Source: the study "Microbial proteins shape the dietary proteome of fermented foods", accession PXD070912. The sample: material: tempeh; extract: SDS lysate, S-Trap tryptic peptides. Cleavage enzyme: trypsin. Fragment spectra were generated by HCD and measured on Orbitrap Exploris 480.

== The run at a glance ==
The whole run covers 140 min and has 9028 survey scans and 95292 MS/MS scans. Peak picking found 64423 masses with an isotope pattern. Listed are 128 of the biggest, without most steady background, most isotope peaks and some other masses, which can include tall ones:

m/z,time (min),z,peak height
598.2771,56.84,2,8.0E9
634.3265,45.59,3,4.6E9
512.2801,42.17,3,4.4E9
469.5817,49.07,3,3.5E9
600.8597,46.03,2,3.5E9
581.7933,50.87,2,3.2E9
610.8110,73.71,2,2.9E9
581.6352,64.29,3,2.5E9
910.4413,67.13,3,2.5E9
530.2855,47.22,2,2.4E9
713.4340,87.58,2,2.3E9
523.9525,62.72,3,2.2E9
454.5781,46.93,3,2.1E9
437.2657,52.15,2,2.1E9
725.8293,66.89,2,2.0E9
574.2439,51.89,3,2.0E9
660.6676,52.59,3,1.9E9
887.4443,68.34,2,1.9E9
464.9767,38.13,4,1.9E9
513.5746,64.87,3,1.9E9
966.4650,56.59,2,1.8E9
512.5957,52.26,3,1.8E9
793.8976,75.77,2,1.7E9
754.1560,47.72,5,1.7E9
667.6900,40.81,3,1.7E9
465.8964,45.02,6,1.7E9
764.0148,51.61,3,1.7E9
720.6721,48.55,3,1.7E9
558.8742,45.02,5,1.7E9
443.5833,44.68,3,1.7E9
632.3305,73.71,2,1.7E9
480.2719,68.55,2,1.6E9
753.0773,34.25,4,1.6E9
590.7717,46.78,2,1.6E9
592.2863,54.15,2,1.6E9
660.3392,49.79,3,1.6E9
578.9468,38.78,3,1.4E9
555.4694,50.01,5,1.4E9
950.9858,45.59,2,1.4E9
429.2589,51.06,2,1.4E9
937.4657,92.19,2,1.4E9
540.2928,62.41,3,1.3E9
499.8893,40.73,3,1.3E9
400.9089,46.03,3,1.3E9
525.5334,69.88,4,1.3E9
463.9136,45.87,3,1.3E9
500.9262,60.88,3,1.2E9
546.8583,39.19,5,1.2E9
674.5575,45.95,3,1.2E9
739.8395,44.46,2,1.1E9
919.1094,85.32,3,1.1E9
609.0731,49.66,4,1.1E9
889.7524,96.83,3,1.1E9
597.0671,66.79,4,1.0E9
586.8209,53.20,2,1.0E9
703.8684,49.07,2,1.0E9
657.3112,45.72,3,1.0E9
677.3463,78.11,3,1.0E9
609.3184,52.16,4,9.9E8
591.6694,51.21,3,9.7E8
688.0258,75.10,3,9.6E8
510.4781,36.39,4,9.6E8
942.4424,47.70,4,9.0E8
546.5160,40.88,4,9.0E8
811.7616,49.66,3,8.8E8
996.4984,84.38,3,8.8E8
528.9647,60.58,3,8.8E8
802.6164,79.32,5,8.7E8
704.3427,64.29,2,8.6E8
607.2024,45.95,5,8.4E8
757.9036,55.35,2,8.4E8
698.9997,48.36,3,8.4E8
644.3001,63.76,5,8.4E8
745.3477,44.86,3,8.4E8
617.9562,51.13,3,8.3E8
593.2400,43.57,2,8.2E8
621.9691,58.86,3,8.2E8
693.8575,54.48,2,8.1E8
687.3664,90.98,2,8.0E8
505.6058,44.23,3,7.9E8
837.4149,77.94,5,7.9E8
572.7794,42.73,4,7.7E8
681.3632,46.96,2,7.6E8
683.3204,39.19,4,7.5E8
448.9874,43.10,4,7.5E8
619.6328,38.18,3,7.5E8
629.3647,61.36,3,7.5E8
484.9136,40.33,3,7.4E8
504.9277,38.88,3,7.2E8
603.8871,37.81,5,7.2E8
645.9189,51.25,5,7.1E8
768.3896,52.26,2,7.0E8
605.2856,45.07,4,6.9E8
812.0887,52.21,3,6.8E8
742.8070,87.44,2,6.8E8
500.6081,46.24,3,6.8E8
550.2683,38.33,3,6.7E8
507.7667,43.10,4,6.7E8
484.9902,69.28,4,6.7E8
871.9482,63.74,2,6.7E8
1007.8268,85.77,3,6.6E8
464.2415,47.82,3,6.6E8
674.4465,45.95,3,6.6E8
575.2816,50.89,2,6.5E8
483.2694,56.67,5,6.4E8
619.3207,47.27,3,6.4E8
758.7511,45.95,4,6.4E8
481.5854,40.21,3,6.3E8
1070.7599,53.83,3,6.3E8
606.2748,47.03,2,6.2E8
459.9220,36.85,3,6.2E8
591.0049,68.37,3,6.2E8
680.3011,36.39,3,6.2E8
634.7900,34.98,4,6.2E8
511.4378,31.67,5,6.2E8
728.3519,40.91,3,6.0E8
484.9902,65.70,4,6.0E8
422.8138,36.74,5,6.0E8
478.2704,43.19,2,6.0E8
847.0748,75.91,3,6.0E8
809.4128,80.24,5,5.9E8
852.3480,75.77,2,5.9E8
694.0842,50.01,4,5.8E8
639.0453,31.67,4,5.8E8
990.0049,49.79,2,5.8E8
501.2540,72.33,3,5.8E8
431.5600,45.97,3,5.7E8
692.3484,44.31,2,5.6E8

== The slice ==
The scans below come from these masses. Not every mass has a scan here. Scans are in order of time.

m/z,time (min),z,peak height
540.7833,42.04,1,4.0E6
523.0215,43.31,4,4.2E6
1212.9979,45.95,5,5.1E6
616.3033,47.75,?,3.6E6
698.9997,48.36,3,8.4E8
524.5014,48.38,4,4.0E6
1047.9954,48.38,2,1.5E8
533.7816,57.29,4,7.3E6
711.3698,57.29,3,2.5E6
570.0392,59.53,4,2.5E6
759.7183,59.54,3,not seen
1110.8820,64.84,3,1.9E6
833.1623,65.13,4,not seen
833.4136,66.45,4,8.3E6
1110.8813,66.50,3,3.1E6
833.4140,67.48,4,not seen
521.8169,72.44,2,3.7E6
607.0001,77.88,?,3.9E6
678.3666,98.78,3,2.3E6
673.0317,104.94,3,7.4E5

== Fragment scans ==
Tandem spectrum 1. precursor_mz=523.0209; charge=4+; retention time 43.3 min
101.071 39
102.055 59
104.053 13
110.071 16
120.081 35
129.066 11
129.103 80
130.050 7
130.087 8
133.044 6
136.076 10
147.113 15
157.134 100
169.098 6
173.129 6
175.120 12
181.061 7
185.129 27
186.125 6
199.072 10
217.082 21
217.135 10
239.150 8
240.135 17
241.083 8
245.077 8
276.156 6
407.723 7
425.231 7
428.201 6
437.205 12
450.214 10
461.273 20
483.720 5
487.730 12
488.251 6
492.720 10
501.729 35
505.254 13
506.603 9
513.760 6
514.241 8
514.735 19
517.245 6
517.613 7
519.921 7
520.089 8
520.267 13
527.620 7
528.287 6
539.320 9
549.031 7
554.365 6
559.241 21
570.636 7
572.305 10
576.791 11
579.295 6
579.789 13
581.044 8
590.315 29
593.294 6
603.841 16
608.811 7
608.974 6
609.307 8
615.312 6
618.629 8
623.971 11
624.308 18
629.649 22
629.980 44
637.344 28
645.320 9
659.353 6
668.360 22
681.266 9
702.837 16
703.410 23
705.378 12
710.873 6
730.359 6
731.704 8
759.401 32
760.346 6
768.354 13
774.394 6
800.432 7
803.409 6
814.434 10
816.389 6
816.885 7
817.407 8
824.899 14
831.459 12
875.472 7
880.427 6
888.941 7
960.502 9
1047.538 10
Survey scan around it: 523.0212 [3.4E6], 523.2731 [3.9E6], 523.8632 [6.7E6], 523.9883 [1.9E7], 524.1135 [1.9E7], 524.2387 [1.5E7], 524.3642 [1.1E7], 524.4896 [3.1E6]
Shortlist:
1) ALQKIMDNQSEQLEGKEK (almost certain)
Identified fragments: 101.071 imm(Q); 102.055 imm(E); 104.053 imm(M); 129.103 y1-H2O; 130.087 y1-NH3; 147.113 y1; 157.134 a2; 185.129 b2; 276.156 y2; 407.723 y7-NH3++; 461.273 y4; 488.251 KIMD internal; 554.365 b5; 572.305 y5-H2O; 579.295 y10-H2O++; 579.789 y10-NH3++; 590.315 y5; 645.320 y11++; 702.837 y12++; 768.354 y13++; 800.432 b7; 814.434 y7-NH3; 816.389 y14-NH3++; 816.885 y14-NH3++ isotope; 824.899 y14++; 831.459 y7; 880.427 y15-NH3++; 888.941 y15++; 960.502 y8; 1047.538 y9

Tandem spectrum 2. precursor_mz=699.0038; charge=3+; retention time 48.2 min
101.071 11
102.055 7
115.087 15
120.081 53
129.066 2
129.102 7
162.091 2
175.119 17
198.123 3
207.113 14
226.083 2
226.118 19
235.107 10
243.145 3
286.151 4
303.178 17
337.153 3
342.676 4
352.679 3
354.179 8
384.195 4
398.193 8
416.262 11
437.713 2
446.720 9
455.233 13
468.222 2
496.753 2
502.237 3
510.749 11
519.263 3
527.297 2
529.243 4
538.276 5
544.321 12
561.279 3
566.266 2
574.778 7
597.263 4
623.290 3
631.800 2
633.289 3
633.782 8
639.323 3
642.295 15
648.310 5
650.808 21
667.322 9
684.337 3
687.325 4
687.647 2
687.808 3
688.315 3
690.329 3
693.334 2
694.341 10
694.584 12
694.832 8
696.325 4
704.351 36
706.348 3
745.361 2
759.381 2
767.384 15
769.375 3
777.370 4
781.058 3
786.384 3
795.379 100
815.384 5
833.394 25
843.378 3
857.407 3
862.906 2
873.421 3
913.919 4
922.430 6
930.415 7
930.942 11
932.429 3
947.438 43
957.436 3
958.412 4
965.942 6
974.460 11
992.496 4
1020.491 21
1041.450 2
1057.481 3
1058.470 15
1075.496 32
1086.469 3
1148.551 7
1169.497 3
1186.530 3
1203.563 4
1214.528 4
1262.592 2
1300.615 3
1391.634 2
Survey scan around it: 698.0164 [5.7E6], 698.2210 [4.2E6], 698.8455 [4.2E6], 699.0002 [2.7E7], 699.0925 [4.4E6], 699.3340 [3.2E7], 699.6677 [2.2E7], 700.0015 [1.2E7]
Shortlist:
1) FSFREQPQQNEC(cam)QIQR (almost certain)
Identified fragments: 101.071 imm(Q); 102.055 imm(E); 120.081 imm(F); 175.119 y1; 198.123 QP-CO internal; 207.113 a2; 226.118 QP internal; 235.107 b2; 286.151 y2-NH3; 303.178 y2; 352.679 y5++; 354.179 a3; 398.193 b6++; 416.262 y3; 437.713 b7-H2O++; 446.720 b7++; 468.222 PQQN internal; 502.237 b8-NH3++; 510.749 b8++; 527.297 y4-NH3; 529.243 y8-H2O++; 538.276 b4; 544.321 y4; 561.279 FREQ internal; 566.266 b9-NH3++; 574.778 b9++; 597.263 PQQNE internal; 623.290 b10-NH3++; 631.800 b10++; 639.323 a5; 642.295 y10-NH3++; 650.808 y10++; 667.322 b5; 687.325 y5-NH3; 687.808 b11-NH3++; 688.315 b11-NH3++ isotope; 696.325 b11++; 704.351 y5; 767.384 a6; 777.370 b6-H2O; 795.379 b6; 815.384 y6-H2O; 833.394 y6; 857.407 y13++; 922.430 y14-NH3++; 930.415 y7-NH3; 930.942 y14++; 947.438 y7; 965.942 y15-NH3++; 974.460 y15++; 992.496 a8; 1020.491 b8; 1057.481 y8-H2O; 1058.470 y8-NH3; 1075.496 y8; 1148.551 b9; 1186.530 y9-NH3; 1203.563 y9; 1262.592 b10; 1300.615 y10; 1391.634 b11

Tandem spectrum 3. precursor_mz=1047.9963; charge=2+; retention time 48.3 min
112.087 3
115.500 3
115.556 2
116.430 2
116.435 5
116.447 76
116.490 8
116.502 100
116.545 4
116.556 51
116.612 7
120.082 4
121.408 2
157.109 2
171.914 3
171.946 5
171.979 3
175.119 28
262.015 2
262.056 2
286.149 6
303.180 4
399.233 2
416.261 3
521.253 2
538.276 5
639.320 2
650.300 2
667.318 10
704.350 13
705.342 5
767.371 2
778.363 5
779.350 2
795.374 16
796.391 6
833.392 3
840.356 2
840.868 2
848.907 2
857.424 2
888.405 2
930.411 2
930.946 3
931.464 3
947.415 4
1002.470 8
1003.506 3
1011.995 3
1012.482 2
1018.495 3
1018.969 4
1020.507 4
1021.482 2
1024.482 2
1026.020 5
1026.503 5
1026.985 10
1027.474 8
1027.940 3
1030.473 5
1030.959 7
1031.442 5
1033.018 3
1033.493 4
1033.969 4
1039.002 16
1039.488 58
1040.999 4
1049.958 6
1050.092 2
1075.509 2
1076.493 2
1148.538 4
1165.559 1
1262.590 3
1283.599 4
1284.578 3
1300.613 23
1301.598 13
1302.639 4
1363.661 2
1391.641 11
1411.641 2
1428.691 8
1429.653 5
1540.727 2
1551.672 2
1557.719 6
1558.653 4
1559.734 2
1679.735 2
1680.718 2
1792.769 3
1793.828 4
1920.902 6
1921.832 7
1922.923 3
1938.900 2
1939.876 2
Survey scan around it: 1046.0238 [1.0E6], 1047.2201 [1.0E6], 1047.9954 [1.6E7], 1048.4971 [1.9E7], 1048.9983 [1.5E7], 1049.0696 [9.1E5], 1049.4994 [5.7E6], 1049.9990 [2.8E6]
Same neutral mass as scan 2, in a different charge state and at about the same time. Shared peaks include scan 2's y2, y3, y5, y6, y8, y10, y13++ and y14++.
Shortlist:
1) FSFREQPQQNEC(cam)QIQR (almost certain)
Identified fragments: 112.087 imm(R-NH3); 120.082 imm(F); 157.109 y1-H2O; 175.119 y1; 286.149 y2-NH3; 303.180 y2; 399.233 y3-NH3; 416.261 y3; 521.253 b4-NH3; 538.276 b4; 650.300 b5-NH3; 667.318 b5; 704.350 y5; 778.363 b6-NH3; 779.350 y12++; 795.374 b6; 833.392 y6; 840.356 b13++; 848.907 y13-NH3++; 857.424 y13++; 888.405 b14-NH3++; 930.411 y7-NH3; 930.946 y14++; 1002.470 b8-H2O; 1020.507 b8; 1039.002 precursor-H2O++; 1039.488 precursor-NH3++; 1075.509 y8; 1148.538 b9; 1262.590 b10; 1283.599 y10-NH3; 1300.613 y10; 1391.641 b11; 1411.641 y11-NH3; 1428.691 y11; 1551.672 b12; 1557.719 y12; 1679.735 b13; 1920.902 b15

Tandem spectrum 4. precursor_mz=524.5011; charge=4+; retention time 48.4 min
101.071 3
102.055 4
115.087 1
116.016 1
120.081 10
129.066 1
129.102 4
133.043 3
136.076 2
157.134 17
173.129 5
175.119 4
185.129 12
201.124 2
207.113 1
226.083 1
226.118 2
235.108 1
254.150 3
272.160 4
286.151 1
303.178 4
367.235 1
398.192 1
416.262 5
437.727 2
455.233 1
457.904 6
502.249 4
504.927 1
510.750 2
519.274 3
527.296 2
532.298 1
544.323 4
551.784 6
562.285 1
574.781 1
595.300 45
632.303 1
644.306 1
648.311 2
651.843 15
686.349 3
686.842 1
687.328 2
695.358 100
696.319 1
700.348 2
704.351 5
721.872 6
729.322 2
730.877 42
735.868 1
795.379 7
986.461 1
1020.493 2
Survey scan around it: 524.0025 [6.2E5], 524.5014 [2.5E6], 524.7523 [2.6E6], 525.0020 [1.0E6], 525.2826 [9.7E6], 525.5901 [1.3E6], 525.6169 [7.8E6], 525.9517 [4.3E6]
The same neutral mass as scan 3, at another charge and at about the same time. Shared peaks include that scan's b6, b8, y1, y2, y3 and y5.
Shortlist:
1) FSFREQPQQNEC(cam)QIQR (highly likely)
Identified fragments: 101.071 imm(Q); 102.055 imm(E); 120.081 imm(F); 133.043 imm(C(cam)); 175.119 y1; 207.113 a2; 235.108 b2; 286.151 y2-NH3; 303.178 y2; 398.192 b6++; 416.262 y3; 510.750 b8++; 527.296 y4-NH3; 544.323 y4; 574.781 b9++; 687.328 y5-NH3; 696.319 b11++; 704.351 y5; 795.379 b6; 1020.493 b8

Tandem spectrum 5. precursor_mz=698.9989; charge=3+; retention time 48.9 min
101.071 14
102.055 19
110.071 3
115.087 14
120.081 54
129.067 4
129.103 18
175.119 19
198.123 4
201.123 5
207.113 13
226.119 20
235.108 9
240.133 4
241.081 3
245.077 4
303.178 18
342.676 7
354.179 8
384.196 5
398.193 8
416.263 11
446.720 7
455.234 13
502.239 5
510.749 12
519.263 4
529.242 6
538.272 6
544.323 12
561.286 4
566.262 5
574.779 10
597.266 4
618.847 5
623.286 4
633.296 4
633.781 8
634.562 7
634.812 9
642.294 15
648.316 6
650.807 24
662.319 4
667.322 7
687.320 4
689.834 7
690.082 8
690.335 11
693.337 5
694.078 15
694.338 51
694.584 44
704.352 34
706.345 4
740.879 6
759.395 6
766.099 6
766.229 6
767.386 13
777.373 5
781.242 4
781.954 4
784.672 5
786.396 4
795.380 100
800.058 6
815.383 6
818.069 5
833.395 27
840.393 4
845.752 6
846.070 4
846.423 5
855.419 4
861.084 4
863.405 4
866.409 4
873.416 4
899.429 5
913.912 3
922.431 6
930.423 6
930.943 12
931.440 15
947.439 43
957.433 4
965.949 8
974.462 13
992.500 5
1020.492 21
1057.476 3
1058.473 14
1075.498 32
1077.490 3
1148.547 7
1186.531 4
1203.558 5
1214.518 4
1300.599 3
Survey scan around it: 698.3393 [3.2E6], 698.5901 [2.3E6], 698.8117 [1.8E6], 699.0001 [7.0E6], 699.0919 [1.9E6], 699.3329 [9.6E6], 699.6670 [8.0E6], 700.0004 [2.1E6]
The same neutral mass as scan 4, at another charge. Shared peaks include scan 4's b8, b8++, b9++, y1, y2, y3, y4 and y5.
Shortlist:
1) FSFREQPQQNEC(cam)QIQR (almost certain)
Identified fragments: 101.071 imm(Q); 102.055 imm(E); 120.081 imm(F); 175.119 y1; 198.123 QP-CO internal; 207.113 a2; 226.119 QP internal; 235.108 b2; 303.178 y2; 354.179 a3; 398.193 b6++; 416.263 y3; 446.720 b7++; 502.239 b8-NH3++; 510.749 b8++; 529.242 y8-H2O++; 544.323 y4; 566.262 b9-NH3++; 574.779 b9++; 597.266 PQQNE internal; 623.286 b10-NH3++; 642.294 y10-NH3++; 650.807 y10++; 667.322 b5; 687.320 y5-NH3; 704.352 y5; 767.386 a6; 777.373 b6-H2O; 795.380 b6; 815.383 y6-H2O; 833.395 y6; 922.431 y14-NH3++; 930.943 y14++; 931.440 y14++ isotope; 947.439 y7; 965.949 y15-NH3++; 974.462 y15++; 992.500 a8; 1020.492 b8; 1058.473 y8-NH3; 1075.498 y8; 1148.547 b9; 1186.531 y9-NH3; 1203.558 y9; 1300.599 y10

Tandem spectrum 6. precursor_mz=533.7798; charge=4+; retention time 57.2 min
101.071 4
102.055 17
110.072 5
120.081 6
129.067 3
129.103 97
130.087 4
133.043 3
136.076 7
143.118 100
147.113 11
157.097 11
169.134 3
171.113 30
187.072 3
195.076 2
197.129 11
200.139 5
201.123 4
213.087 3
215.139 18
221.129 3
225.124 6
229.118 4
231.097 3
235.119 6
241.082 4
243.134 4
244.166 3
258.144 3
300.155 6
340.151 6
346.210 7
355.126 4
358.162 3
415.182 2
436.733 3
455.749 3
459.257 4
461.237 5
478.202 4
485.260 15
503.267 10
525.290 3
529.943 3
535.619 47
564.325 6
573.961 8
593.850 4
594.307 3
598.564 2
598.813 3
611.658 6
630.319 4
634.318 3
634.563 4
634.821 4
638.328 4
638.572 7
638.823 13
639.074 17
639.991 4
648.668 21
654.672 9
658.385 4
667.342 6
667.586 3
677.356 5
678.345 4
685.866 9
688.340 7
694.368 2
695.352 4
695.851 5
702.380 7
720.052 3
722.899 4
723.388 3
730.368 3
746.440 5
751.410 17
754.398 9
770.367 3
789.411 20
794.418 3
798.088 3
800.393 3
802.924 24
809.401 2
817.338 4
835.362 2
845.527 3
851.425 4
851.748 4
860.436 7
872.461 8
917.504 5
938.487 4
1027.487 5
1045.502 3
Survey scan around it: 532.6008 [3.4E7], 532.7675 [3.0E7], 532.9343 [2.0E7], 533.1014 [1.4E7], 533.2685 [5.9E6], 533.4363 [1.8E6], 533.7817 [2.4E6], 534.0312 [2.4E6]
Shortlist:
1) GLEIDPHNEPLKSGLADAQK (almost certain)
Identified fragments: 101.071 imm(Q); 102.055 imm(E); 110.072 imm(H); 129.103 y1-H2O; 130.087 y1-NH3; 143.118 a2; 147.113 y1; 171.113 b2; 187.072 AD internal; 201.123 ID-CO internal; 213.087 DP internal; 215.139 LE-CO internal; 225.124 LE-H2O internal; 229.118 ID internal; 235.119 PH internal; 243.134 LE internal; 258.144 y2-NH3; 300.155 b3; 340.151 EID-H2O internal; 346.210 y3; 358.162 EID internal; 459.257 y9++; 461.237 y4; 478.202 PHNE internal; 503.267 y14+++; 535.619 y15+++; 564.325 y11++; 573.961 y16+++; 611.658 y17+++; 654.672 y18+++; 677.356 y13-NH3++; 685.866 y13++; 688.340 PHNEPL internal; 702.380 y7; 754.398 y14++; 789.411 y8; 794.418 y15-NH3++; 802.924 y15++; 851.425 y16-H2O++; 860.436 y16++; 917.504 y9

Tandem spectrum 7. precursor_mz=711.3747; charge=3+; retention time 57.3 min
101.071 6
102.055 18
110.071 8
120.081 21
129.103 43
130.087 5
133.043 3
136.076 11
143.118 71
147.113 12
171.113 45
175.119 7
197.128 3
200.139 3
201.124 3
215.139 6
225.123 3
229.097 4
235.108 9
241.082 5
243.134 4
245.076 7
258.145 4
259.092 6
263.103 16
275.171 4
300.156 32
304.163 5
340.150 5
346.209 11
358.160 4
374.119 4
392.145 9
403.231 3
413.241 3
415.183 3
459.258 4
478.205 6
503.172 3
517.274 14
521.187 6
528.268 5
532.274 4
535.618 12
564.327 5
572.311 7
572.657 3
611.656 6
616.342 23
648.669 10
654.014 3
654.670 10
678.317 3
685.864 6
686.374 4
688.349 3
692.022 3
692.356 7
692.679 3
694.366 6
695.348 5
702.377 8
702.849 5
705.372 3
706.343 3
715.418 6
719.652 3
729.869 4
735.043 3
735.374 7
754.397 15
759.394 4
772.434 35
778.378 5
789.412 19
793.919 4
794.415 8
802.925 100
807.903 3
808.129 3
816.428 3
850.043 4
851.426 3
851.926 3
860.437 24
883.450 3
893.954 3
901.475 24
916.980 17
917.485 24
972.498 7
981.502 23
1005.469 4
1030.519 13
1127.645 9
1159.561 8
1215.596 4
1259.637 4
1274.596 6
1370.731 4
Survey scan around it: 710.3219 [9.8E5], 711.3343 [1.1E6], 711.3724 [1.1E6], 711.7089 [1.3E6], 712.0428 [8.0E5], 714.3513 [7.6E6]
The same neutral mass as scan 6, in a different charge state and at about the same time. Recurring here: scan 6's y9++, y11++, y13++, y14++, y15++, y16++, y17+++ and y18+++.
Shortlist:
1) GLEIDPHNEPLKSGLADAQK (almost certain)
Identified fragments: 101.071 imm(Q); 102.055 imm(E); 110.071 imm(H); 129.103 y1-H2O; 130.087 y1-NH3; 143.118 a2; 147.113 y1; 171.113 b2; 215.139 LE-CO internal; 225.123 LE-H2O internal; 243.134 LE internal; 258.145 y2-NH3; 275.171 y2; 300.156 b3; 340.150 EID-H2O internal; 346.209 y3; 358.160 EID internal; 413.241 b4; 459.258 y9++; 478.205 PHNE internal; 528.268 b5; 532.274 y5; 564.327 y11++; 611.656 y17+++; 654.670 y18+++; 685.864 y13++; 702.377 y7; 705.372 precursor-H2O+++; 735.374 b14-H2O++; 754.397 y14++; 789.412 y8; 793.919 y15-H2O++; 794.415 y15-NH3++; 802.925 y15++; 851.426 y16-H2O++; 851.926 y16-NH3++; 860.437 y16++; 893.954 b17++; 916.980 y17++; 917.485 y17++ isotope; 972.498 y18-H2O++; 981.502 y18++; 1005.469 b9; 1127.645 y11; 1215.596 b11; 1370.731 y13

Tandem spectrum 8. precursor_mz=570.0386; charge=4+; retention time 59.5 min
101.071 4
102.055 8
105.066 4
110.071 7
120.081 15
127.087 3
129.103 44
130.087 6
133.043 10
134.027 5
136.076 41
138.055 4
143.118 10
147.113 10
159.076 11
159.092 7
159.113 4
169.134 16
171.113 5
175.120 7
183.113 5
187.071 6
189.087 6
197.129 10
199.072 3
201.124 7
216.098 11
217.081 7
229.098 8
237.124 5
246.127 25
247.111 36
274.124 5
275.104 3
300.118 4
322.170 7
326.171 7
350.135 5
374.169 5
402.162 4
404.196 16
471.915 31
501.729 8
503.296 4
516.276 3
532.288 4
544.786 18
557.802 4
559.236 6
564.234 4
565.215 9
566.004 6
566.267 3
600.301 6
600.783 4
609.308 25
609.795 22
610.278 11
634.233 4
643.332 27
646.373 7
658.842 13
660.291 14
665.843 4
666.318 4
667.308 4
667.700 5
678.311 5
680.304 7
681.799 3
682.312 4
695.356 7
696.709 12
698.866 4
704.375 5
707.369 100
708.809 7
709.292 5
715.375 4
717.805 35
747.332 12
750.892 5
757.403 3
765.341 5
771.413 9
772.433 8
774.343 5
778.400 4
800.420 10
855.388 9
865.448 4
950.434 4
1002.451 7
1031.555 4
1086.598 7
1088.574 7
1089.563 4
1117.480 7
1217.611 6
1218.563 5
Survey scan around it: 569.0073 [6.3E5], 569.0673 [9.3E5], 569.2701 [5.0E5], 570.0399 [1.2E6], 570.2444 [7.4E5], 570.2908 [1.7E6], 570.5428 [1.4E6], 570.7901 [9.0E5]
Shortlist:
1) SQADYISVPVEGPYKPAHYR (almost certain)
Identified fragments: 101.071 imm(Q); 102.055 imm(E); 110.071 imm(H); 136.076 imm(Y); 159.076 AD-CO internal; 169.134 VP-CO internal; 175.120 y1; 183.113 IS-H2O internal; 187.071 AD internal; 197.129 VP internal; 199.072 b2-NH3; 201.124 IS internal; 216.098 b2; 322.170 y5++; 326.171 PVE internal; 350.135 ADY internal; 374.169 a4; 402.162 b4; 471.915 y12+++; 516.276 y8++; 544.786 y9++; 600.301 y10-H2O++; 609.308 y10++; 643.332 y5; 658.842 y11++; 678.311 b6; 707.369 y12++; 747.332 b7-H2O; 765.341 b7; 800.420 y14++; 1088.574 y9; 1217.611 y10

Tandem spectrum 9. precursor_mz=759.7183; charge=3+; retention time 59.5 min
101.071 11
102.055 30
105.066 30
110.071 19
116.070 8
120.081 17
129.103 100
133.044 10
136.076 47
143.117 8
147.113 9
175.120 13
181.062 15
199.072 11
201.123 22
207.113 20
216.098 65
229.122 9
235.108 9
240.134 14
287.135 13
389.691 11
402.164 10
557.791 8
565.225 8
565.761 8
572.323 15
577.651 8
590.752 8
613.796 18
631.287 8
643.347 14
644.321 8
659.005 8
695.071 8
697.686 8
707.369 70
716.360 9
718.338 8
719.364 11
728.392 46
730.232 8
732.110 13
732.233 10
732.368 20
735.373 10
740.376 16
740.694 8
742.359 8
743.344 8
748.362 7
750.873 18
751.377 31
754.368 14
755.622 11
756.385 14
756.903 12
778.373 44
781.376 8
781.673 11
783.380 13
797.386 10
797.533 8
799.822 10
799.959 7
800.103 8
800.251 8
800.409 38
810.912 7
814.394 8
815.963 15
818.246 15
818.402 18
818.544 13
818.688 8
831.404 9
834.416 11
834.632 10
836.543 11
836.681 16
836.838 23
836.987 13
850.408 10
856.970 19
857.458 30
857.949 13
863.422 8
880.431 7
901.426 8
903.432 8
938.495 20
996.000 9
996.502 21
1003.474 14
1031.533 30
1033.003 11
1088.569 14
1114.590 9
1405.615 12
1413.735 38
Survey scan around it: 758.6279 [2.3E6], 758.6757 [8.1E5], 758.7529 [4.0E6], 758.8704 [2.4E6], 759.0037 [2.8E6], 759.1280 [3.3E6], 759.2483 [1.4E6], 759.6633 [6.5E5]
Same neutral mass as scan 8, in a different charge state and at about the same time. Recurring here: that scan's b2, b4, y1, y9, y12++ and y14++.
Shortlist:
1) SQADYISVPVEGPYKPAHYR (almost certain)
Identified fragments: 101.071 imm(Q); 102.055 imm(E); 110.071 imm(H); 136.076 imm(Y); 175.120 y1; 199.072 b2-NH3; 216.098 b2; 287.135 b3; 402.164 b4; 565.225 b5; 707.369 y12++; 756.903 y13++; 800.409 y14++; 856.970 y15++; 938.495 y16++; 996.000 y17++; 1031.533 y8; 1088.569 y9; 1413.735 y12

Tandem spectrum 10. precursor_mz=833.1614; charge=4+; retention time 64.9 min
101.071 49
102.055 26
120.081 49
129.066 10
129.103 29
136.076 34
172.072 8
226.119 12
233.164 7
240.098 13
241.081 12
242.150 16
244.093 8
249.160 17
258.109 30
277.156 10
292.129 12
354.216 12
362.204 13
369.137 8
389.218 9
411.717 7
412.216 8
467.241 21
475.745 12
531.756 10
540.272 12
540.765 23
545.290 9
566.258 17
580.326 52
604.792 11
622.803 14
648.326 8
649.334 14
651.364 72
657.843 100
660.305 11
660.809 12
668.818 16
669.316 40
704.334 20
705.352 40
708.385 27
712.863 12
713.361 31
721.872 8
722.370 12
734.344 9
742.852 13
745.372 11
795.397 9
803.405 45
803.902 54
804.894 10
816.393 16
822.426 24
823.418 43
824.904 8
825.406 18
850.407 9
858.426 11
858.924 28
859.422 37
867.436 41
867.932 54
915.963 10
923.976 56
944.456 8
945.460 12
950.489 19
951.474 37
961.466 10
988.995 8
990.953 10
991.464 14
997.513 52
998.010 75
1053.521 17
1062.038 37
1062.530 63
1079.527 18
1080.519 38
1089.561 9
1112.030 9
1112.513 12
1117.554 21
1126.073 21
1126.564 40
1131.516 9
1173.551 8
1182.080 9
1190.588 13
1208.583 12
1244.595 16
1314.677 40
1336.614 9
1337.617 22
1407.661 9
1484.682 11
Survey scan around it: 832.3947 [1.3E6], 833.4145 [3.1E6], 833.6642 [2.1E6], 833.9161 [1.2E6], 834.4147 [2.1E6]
Shortlist:
1) RFYLAGNQEQEFLQYQPQKQQGGTQSQK (almost certain)
Identified fragments: 101.071 imm(Q); 102.055 imm(E); 120.081 imm(F); 129.066 AG internal; 129.103 y1-H2O; 136.076 imm(Y); 172.072 GN internal; 226.119 QP internal; 240.098 QE-H2O internal; 242.150 LQ internal; 249.160 YL-CO internal; 258.109 QE internal; 277.156 YL internal; 292.129 QY internal; 354.216 PQK internal; 362.204 y3; 389.218 FLQ internal; 411.717 b7++; 412.216 b7++ isotope; 467.241 b3; 475.745 b8++; 531.756 b9-NH3++; 540.272 b9++; 545.290 y10++; 580.326 b4; 648.326 y6; 649.334 y12-NH3++; 651.364 b5; 657.843 y12++; 660.305 b11-NH3++; 660.809 b11-NH3++ isotope; 668.818 b11++; 705.352 y7; 708.385 b6; 712.863 y13-H2O++; 713.361 y13-NH3++; 721.872 y13++; 722.370 y13++ isotope; 803.405 y14++; 803.902 y14++ isotope; 816.393 y8-NH3; 822.426 b7; 858.426 y15-H2O++; 858.924 y15-NH3++; 859.422 y15-NH3++ isotope; 867.436 y15++; 867.932 y15++ isotope; 923.976 y16++; 944.456 b15++; 950.489 b8; 961.466 y9; 988.995 y17-NH3++; 997.513 y17++; 998.010 y17++ isotope; 1053.521 y18-NH3++; 1062.038 y18++; 1079.527 b9; 1089.561 y10; 1112.030 b18-H2O++; 1112.513 b18-NH3++; 1117.554 y19-NH3++; 1126.073 y19++; 1182.080 y20-NH3++; 1190.588 y20++; 1314.677 y12; 1336.614 b11

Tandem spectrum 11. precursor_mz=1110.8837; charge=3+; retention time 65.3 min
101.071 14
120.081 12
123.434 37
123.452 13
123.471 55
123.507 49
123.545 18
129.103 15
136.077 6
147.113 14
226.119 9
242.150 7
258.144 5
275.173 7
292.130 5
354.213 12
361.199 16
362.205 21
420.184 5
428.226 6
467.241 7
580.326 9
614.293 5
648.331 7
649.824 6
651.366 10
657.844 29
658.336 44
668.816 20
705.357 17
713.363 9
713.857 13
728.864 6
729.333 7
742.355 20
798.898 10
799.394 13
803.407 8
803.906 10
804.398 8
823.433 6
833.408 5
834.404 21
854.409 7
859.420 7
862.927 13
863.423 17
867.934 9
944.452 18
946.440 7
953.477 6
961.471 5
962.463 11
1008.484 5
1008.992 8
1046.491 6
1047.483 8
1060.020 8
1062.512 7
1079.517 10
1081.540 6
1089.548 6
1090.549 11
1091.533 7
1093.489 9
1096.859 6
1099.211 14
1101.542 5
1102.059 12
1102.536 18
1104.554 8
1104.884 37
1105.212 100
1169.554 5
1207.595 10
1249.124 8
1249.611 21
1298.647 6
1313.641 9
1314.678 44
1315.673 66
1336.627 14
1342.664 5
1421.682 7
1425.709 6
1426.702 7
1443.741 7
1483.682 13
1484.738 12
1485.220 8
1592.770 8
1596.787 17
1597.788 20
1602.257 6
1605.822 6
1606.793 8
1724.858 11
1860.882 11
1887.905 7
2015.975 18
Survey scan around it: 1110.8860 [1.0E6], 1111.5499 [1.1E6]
Against scan 10, the neutral mass is about 1.01 Da heavier. Shared peaks include that scan's b5, b9, b11, b11++, b15++, y3, y6 and y7. Moved by the same mass, divided by the ion's charge: that scan's y9 to 962.463, y12 to 1315.673, y12++ to 658.336, y14++ to 803.906, y15++ to 867.934.
Shortlist:
1) RFYLAGNQEQEFLQYQPQKQQ(deam)GGTQSQK (more likely than not)
2) RFYLAGNQEQEFLQYQPQKQ(deam)QGGTQSQK (less likely)
The peaks do not settle the modification site.
Identified fragments, assuming the first: 101.071 imm(Q); 120.081 imm(F); 129.103 y1-H2O; 136.077 imm(Y); 147.113 y1; 226.119 QP internal; 242.150 LQ internal; 258.144 y2-NH3; 275.173 y2; 292.130 QY internal; 354.213 PQK internal; 362.205 y3; 467.241 b3; 580.326 b4; 648.331 y6; 649.824 y12-NH3++; 651.366 b5; 658.336 y12++; 668.816 b11++; 705.357 y7; 713.363 y13-H2O++; 713.857 y13-NH3++; 742.355 b12++; 798.898 b13++; 799.394 b13++ isotope; 803.906 y14++; 834.404 y8; 854.409 b14-NH3++; 859.420 y15-NH3++; 862.927 b14++; 863.423 b14++ isotope; 867.934 y15++; 944.452 b15++; 962.463 y9; 1008.484 b16++; 1008.992 b16++ isotope; 1062.512 y18++; 1079.517 b9; 1090.549 y10; 1104.884 precursor-H2O+++; 1105.212 precursor-NH3+++; 1207.595 b10; 1249.124 b20++; 1298.647 y12-NH3; 1313.641 b21++; 1315.673 y12; 1336.627 b11; 1425.709 y13-H2O; 1426.702 y13-NH3; 1443.741 y13; 1483.682 b12; 1485.220 b25++; 1592.770 b27++; 1596.787 b13; 1597.788 b13 isotope; 1606.793 y14; 1724.858 b14; 1887.905 b15; 2015.975 b16

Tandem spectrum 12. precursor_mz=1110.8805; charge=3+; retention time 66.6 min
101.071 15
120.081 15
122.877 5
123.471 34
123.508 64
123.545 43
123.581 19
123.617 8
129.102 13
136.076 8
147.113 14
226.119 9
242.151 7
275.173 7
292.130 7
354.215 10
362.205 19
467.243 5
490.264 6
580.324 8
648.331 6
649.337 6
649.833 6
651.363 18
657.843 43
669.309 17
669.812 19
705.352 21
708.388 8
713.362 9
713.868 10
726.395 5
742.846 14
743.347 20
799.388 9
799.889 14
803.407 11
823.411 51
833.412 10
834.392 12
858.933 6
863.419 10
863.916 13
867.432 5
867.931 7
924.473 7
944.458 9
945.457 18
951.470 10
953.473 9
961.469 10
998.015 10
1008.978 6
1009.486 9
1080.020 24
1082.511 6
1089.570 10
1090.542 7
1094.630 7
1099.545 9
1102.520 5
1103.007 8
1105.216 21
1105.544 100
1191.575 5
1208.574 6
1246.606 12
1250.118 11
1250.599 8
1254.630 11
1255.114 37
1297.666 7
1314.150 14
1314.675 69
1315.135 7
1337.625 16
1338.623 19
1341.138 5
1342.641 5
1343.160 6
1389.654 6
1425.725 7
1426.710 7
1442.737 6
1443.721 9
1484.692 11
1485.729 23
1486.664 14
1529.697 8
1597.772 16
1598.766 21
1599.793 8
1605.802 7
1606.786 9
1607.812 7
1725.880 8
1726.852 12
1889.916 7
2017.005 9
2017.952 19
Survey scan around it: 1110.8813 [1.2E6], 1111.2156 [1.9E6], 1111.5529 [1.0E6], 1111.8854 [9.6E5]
Against scan 10, the neutral mass is about 1.00 Da heavier. The peaks in common include that scan's y6, y7, y9, y10, y12, y12++, y14++ and y15++. Shifted by that mass, divided by the ion's charge: that scan's b7 to 823.411, b11 to 1337.625, b11++ to 669.309.
Shortlist:
1) RFYLAGN(deam)QEQEFLQYQPQKQQGGTQSQK (almost certain)
Identified fragments: 101.071 imm(Q); 120.081 imm(F); 129.102 y1-H2O; 136.076 imm(Y); 147.113 y1; 242.151 LAG internal; 275.173 y2; 354.215 PQK internal; 362.205 y3; 467.243 b3; 490.264 y4; 580.324 b4; 648.331 y6; 649.337 y12-NH3++; 649.833 y12-NH3++ isotope; 651.363 b5; 657.843 y12++; 669.309 b11++; 669.812 b11++ isotope; 705.352 y7; 708.388 b6; 713.362 y13-NH3++; 713.868 y13-NH3++ isotope; 742.846 b12++; 743.347 b12++ isotope; 799.388 b13++; 799.889 b13++ isotope; 803.407 y14++; 823.411 b7; 833.412 y8; 858.933 y15-NH3++; 863.419 b14++; 863.916 b14++ isotope; 867.432 y15++; 867.931 y15++ isotope; 944.458 y9-NH3; 951.470 b8; 961.469 y9; 1008.978 b16++; 1009.486 b16++ isotope; 1089.570 y10; 1105.216 precursor-NH3+++; 1208.574 b10; 1297.666 y12-NH3; 1314.675 y12; 1337.625 b11; 1338.623 b11 isotope; 1425.725 y13-NH3; 1442.737 y13; 1484.692 b12; 1597.772 b13; 1598.766 b13 isotope; 1605.802 y14

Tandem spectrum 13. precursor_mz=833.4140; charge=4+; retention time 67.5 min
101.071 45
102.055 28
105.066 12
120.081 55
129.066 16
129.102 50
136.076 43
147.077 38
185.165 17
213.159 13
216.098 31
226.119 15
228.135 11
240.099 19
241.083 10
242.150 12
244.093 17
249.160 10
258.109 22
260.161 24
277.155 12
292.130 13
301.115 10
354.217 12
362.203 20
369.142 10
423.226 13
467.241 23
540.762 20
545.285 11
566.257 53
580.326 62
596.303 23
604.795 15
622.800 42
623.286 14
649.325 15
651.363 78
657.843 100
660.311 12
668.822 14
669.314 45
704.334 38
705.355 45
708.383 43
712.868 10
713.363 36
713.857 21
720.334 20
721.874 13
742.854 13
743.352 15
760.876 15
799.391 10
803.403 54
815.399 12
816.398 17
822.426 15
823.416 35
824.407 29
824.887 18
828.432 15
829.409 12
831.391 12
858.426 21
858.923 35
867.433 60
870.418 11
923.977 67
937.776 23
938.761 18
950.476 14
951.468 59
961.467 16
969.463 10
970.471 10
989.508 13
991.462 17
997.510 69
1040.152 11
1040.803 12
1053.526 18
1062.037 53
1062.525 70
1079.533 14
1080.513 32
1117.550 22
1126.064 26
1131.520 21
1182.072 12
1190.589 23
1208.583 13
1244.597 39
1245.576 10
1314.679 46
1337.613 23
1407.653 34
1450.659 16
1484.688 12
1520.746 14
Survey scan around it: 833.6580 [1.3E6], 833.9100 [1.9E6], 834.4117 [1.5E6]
The same neutral mass as scan 12, at another charge. Recurring here: scan 12's b13++, y3, y7, y9, y12, y12++, y14++ and y15++.
Shortlist:
1) RFYLAGN(deam)QEQEFLQYQPQKQQGGTQSQK (highly likely)
2) RFYLAGNQ(deam)EQEFLQYQPQKQQGGTQSQK (less likely)
The peaks do not settle the modification site.
Identified fragments, assuming the first: 101.071 imm(Q); 102.055 imm(E); 120.081 imm(F); 129.066 AG internal; 129.102 y1-H2O; 136.076 imm(Y); 216.098 QS internal; 226.119 QP internal; 240.099 QE-H2O internal; 242.150 LQ internal; 244.093 N(deam)Q internal; 249.160 YL-CO internal; 258.109 QE internal; 277.155 YL internal; 292.130 QY internal; 301.115 GN(deam)Q internal; 354.217 PQK internal; 362.203 y3; 467.241 b3; 540.762 b9++; 545.285 y10++; 580.326 b4; 604.795 b10++; 649.325 y12-NH3++; 651.363 b5; 657.843 y12++; 660.311 b11-H2O++; 669.314 b11++; 705.355 y7; 708.383 b6; 712.868 y13-H2O++; 713.363 y13-NH3++; 721.874 y13++; 742.854 b12++; 743.352 b12++ isotope; 799.391 b13++; 803.403 y14++; 815.399 y8-H2O; 816.398 y8-NH3; 823.416 b7; 858.426 y15-H2O++; 858.923 y15-NH3++; 867.433 y15++; 923.977 y16++; 951.468 b8; 961.467 y9; 997.510 y17++; 1053.526 y18-NH3++; 1062.037 y18++; 1080.513 b9; 1117.550 y19-NH3++; 1126.064 y19++; 1182.072 y20-NH3++; 1190.589 y20++; 1208.583 b10; 1314.679 y12; 1337.613 b11; 1484.688 b12

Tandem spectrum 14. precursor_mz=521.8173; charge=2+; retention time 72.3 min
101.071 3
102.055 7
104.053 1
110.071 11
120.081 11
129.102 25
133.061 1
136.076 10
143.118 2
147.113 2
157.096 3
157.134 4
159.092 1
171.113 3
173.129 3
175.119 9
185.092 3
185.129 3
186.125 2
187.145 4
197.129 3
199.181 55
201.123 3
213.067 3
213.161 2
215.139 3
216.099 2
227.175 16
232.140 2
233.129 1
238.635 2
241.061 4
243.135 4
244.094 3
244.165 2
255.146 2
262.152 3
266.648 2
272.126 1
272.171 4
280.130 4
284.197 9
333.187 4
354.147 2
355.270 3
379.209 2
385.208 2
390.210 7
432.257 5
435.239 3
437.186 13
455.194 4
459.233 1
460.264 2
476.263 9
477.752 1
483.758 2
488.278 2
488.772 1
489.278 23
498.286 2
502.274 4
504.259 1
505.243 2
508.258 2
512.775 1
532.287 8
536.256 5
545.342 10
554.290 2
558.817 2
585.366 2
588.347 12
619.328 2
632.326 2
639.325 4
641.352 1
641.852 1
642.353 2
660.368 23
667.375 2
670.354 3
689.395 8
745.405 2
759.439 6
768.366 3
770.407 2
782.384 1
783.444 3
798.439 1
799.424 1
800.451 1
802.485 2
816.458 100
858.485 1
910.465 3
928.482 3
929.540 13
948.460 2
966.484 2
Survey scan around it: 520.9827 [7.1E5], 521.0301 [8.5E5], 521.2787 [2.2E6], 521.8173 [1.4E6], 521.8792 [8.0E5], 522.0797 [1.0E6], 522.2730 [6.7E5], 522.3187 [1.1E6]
Shortlist:
1) IIGVDLVSAR (almost certain)
Identified fragments: 129.102 GV-CO internal; 143.118 IG-CO internal; 157.096 GV internal; 171.113 IG internal; 175.119 y1; 199.181 a2; 213.161 LV internal; 227.175 b2; 272.126 GVD internal; 284.197 b3; 333.187 y3; 385.208 IGVD internal; 432.257 y4; 545.342 y5; 642.353 y6-H2O; 660.368 y6; 759.439 y7; 799.424 y8-NH3; 816.458 y8; 929.540 y9

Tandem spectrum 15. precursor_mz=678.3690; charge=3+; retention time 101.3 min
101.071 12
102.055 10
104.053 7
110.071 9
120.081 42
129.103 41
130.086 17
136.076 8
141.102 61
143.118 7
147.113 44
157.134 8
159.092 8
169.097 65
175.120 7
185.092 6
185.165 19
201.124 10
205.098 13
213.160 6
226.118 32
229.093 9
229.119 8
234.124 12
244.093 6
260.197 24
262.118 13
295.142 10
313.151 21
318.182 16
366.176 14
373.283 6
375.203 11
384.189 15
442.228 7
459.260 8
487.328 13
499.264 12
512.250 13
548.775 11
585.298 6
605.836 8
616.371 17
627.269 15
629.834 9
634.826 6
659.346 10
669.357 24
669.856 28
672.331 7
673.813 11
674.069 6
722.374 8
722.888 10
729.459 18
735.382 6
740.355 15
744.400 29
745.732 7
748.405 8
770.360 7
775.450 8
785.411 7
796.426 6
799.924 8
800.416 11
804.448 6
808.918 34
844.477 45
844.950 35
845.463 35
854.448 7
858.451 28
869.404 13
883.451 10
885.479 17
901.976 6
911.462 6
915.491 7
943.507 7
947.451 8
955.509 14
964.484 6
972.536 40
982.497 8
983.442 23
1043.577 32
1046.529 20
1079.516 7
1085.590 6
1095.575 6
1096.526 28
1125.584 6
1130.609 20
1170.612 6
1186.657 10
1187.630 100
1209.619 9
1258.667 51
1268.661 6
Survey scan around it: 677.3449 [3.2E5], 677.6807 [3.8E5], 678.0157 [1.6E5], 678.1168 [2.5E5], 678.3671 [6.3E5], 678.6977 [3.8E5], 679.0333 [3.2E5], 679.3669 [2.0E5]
Shortlist:
1) FGIVEGLMTTVHSITATQK (highly likely)
Identified fragments: 101.071 imm(Q); 102.055 imm(E); 104.053 imm(M); 110.071 imm(H); 120.081 imm(F); 129.103 y1-H2O; 130.086 y1-NH3; 147.113 y1; 205.098 b2; 318.182 b3; 585.298 b6-H2O; 659.346 y12++; 744.400 y14++; 808.918 y15++; 858.451 y16++; 885.479 y8; 943.507 y18++; 1085.590 y10

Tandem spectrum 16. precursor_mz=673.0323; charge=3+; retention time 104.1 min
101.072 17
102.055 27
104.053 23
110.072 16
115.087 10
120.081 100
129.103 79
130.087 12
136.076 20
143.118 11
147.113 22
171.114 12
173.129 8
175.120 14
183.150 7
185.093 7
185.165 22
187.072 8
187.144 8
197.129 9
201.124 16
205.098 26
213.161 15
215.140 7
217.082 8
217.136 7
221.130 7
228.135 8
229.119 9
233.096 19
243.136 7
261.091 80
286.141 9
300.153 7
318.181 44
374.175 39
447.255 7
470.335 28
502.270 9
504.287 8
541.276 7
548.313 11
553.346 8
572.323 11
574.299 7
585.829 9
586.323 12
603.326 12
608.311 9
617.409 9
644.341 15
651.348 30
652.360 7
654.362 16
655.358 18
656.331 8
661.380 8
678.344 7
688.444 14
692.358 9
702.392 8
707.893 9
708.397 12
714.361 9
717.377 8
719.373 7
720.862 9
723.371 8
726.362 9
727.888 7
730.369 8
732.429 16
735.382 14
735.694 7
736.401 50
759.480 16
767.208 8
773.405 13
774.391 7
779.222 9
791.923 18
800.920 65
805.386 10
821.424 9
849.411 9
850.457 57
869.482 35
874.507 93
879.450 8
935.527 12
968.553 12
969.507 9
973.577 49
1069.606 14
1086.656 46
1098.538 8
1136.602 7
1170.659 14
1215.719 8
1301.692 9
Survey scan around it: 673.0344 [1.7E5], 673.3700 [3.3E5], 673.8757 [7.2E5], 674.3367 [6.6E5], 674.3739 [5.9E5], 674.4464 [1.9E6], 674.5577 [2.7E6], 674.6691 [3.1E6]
Shortlist:
1) FGIVEGLMTTVHAITATQK (almost certain)
Identified fragments: 101.072 imm(Q); 102.055 imm(E); 104.053 imm(M); 110.072 imm(H); 120.081 imm(F); 129.103 y1-H2O; 130.087 y1-NH3; 147.113 y1; 205.098 b2; 286.141 VEG internal; 300.153 EGL internal; 318.181 b3; 447.255 y4; 548.313 y5; 585.829 y11++; 603.326 b6; 651.348 y12++; 661.380 y6; 707.893 y13++; 708.397 y13++ isotope; 727.888 y14-NH3++; 732.429 y7; 735.382 b14++; 736.401 y14++; 791.923 y15-H2O++; 800.920 y15++; 821.424 b16++; 850.457 y16++; 869.482 y8; 935.527 y18++; 968.553 y9; 1069.606 y10; 1170.659 y11; 1301.692 y12
Probably mixed in: MELVDAAFPLLK [z=2] - 261.091 b2; 374.175 b3; 470.335 y4; 688.444 y6; 759.480 y7; 874.507 y8; 973.577 y9; 1086.656 y10

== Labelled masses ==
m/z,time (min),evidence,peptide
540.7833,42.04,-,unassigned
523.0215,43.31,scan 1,ALQKIMDNQSEQLEGKEK
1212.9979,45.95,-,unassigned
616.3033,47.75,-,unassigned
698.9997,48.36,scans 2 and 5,FSFREQPQQNEC(cam)QIQR
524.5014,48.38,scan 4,FSFREQPQQNEC(cam)QIQR
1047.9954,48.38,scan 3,FSFREQPQQNEC(cam)QIQR
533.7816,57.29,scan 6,GLEIDPHNEPLKSGLADAQK
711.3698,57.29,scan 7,GLEIDPHNEPLKSGLADAQK
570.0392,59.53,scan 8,SQADYISVPVEGPYKPAHYR
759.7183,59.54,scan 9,SQADYISVPVEGPYKPAHYR
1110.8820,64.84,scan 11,RFYLAGNQEQEFLQYQPQKQQ(deam)GGTQSQK (site uncertain)
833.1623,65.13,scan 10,RFYLAGNQEQEFLQYQPQKQQGGTQSQK
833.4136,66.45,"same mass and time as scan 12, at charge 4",RFYLAGN(deam)QEQEFLQYQPQKQQGGTQSQK
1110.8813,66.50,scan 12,RFYLAGN(deam)QEQEFLQYQPQKQQGGTQSQK
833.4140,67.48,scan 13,RFYLAGN(deam)QEQEFLQYQPQKQQGGTQSQK (site uncertain)
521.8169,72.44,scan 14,IIGVDLVSAR
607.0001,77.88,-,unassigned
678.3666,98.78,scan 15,FGIVEGLMTTVHSITATQK
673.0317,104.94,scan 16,FGIVEGLMTTVHAITATQK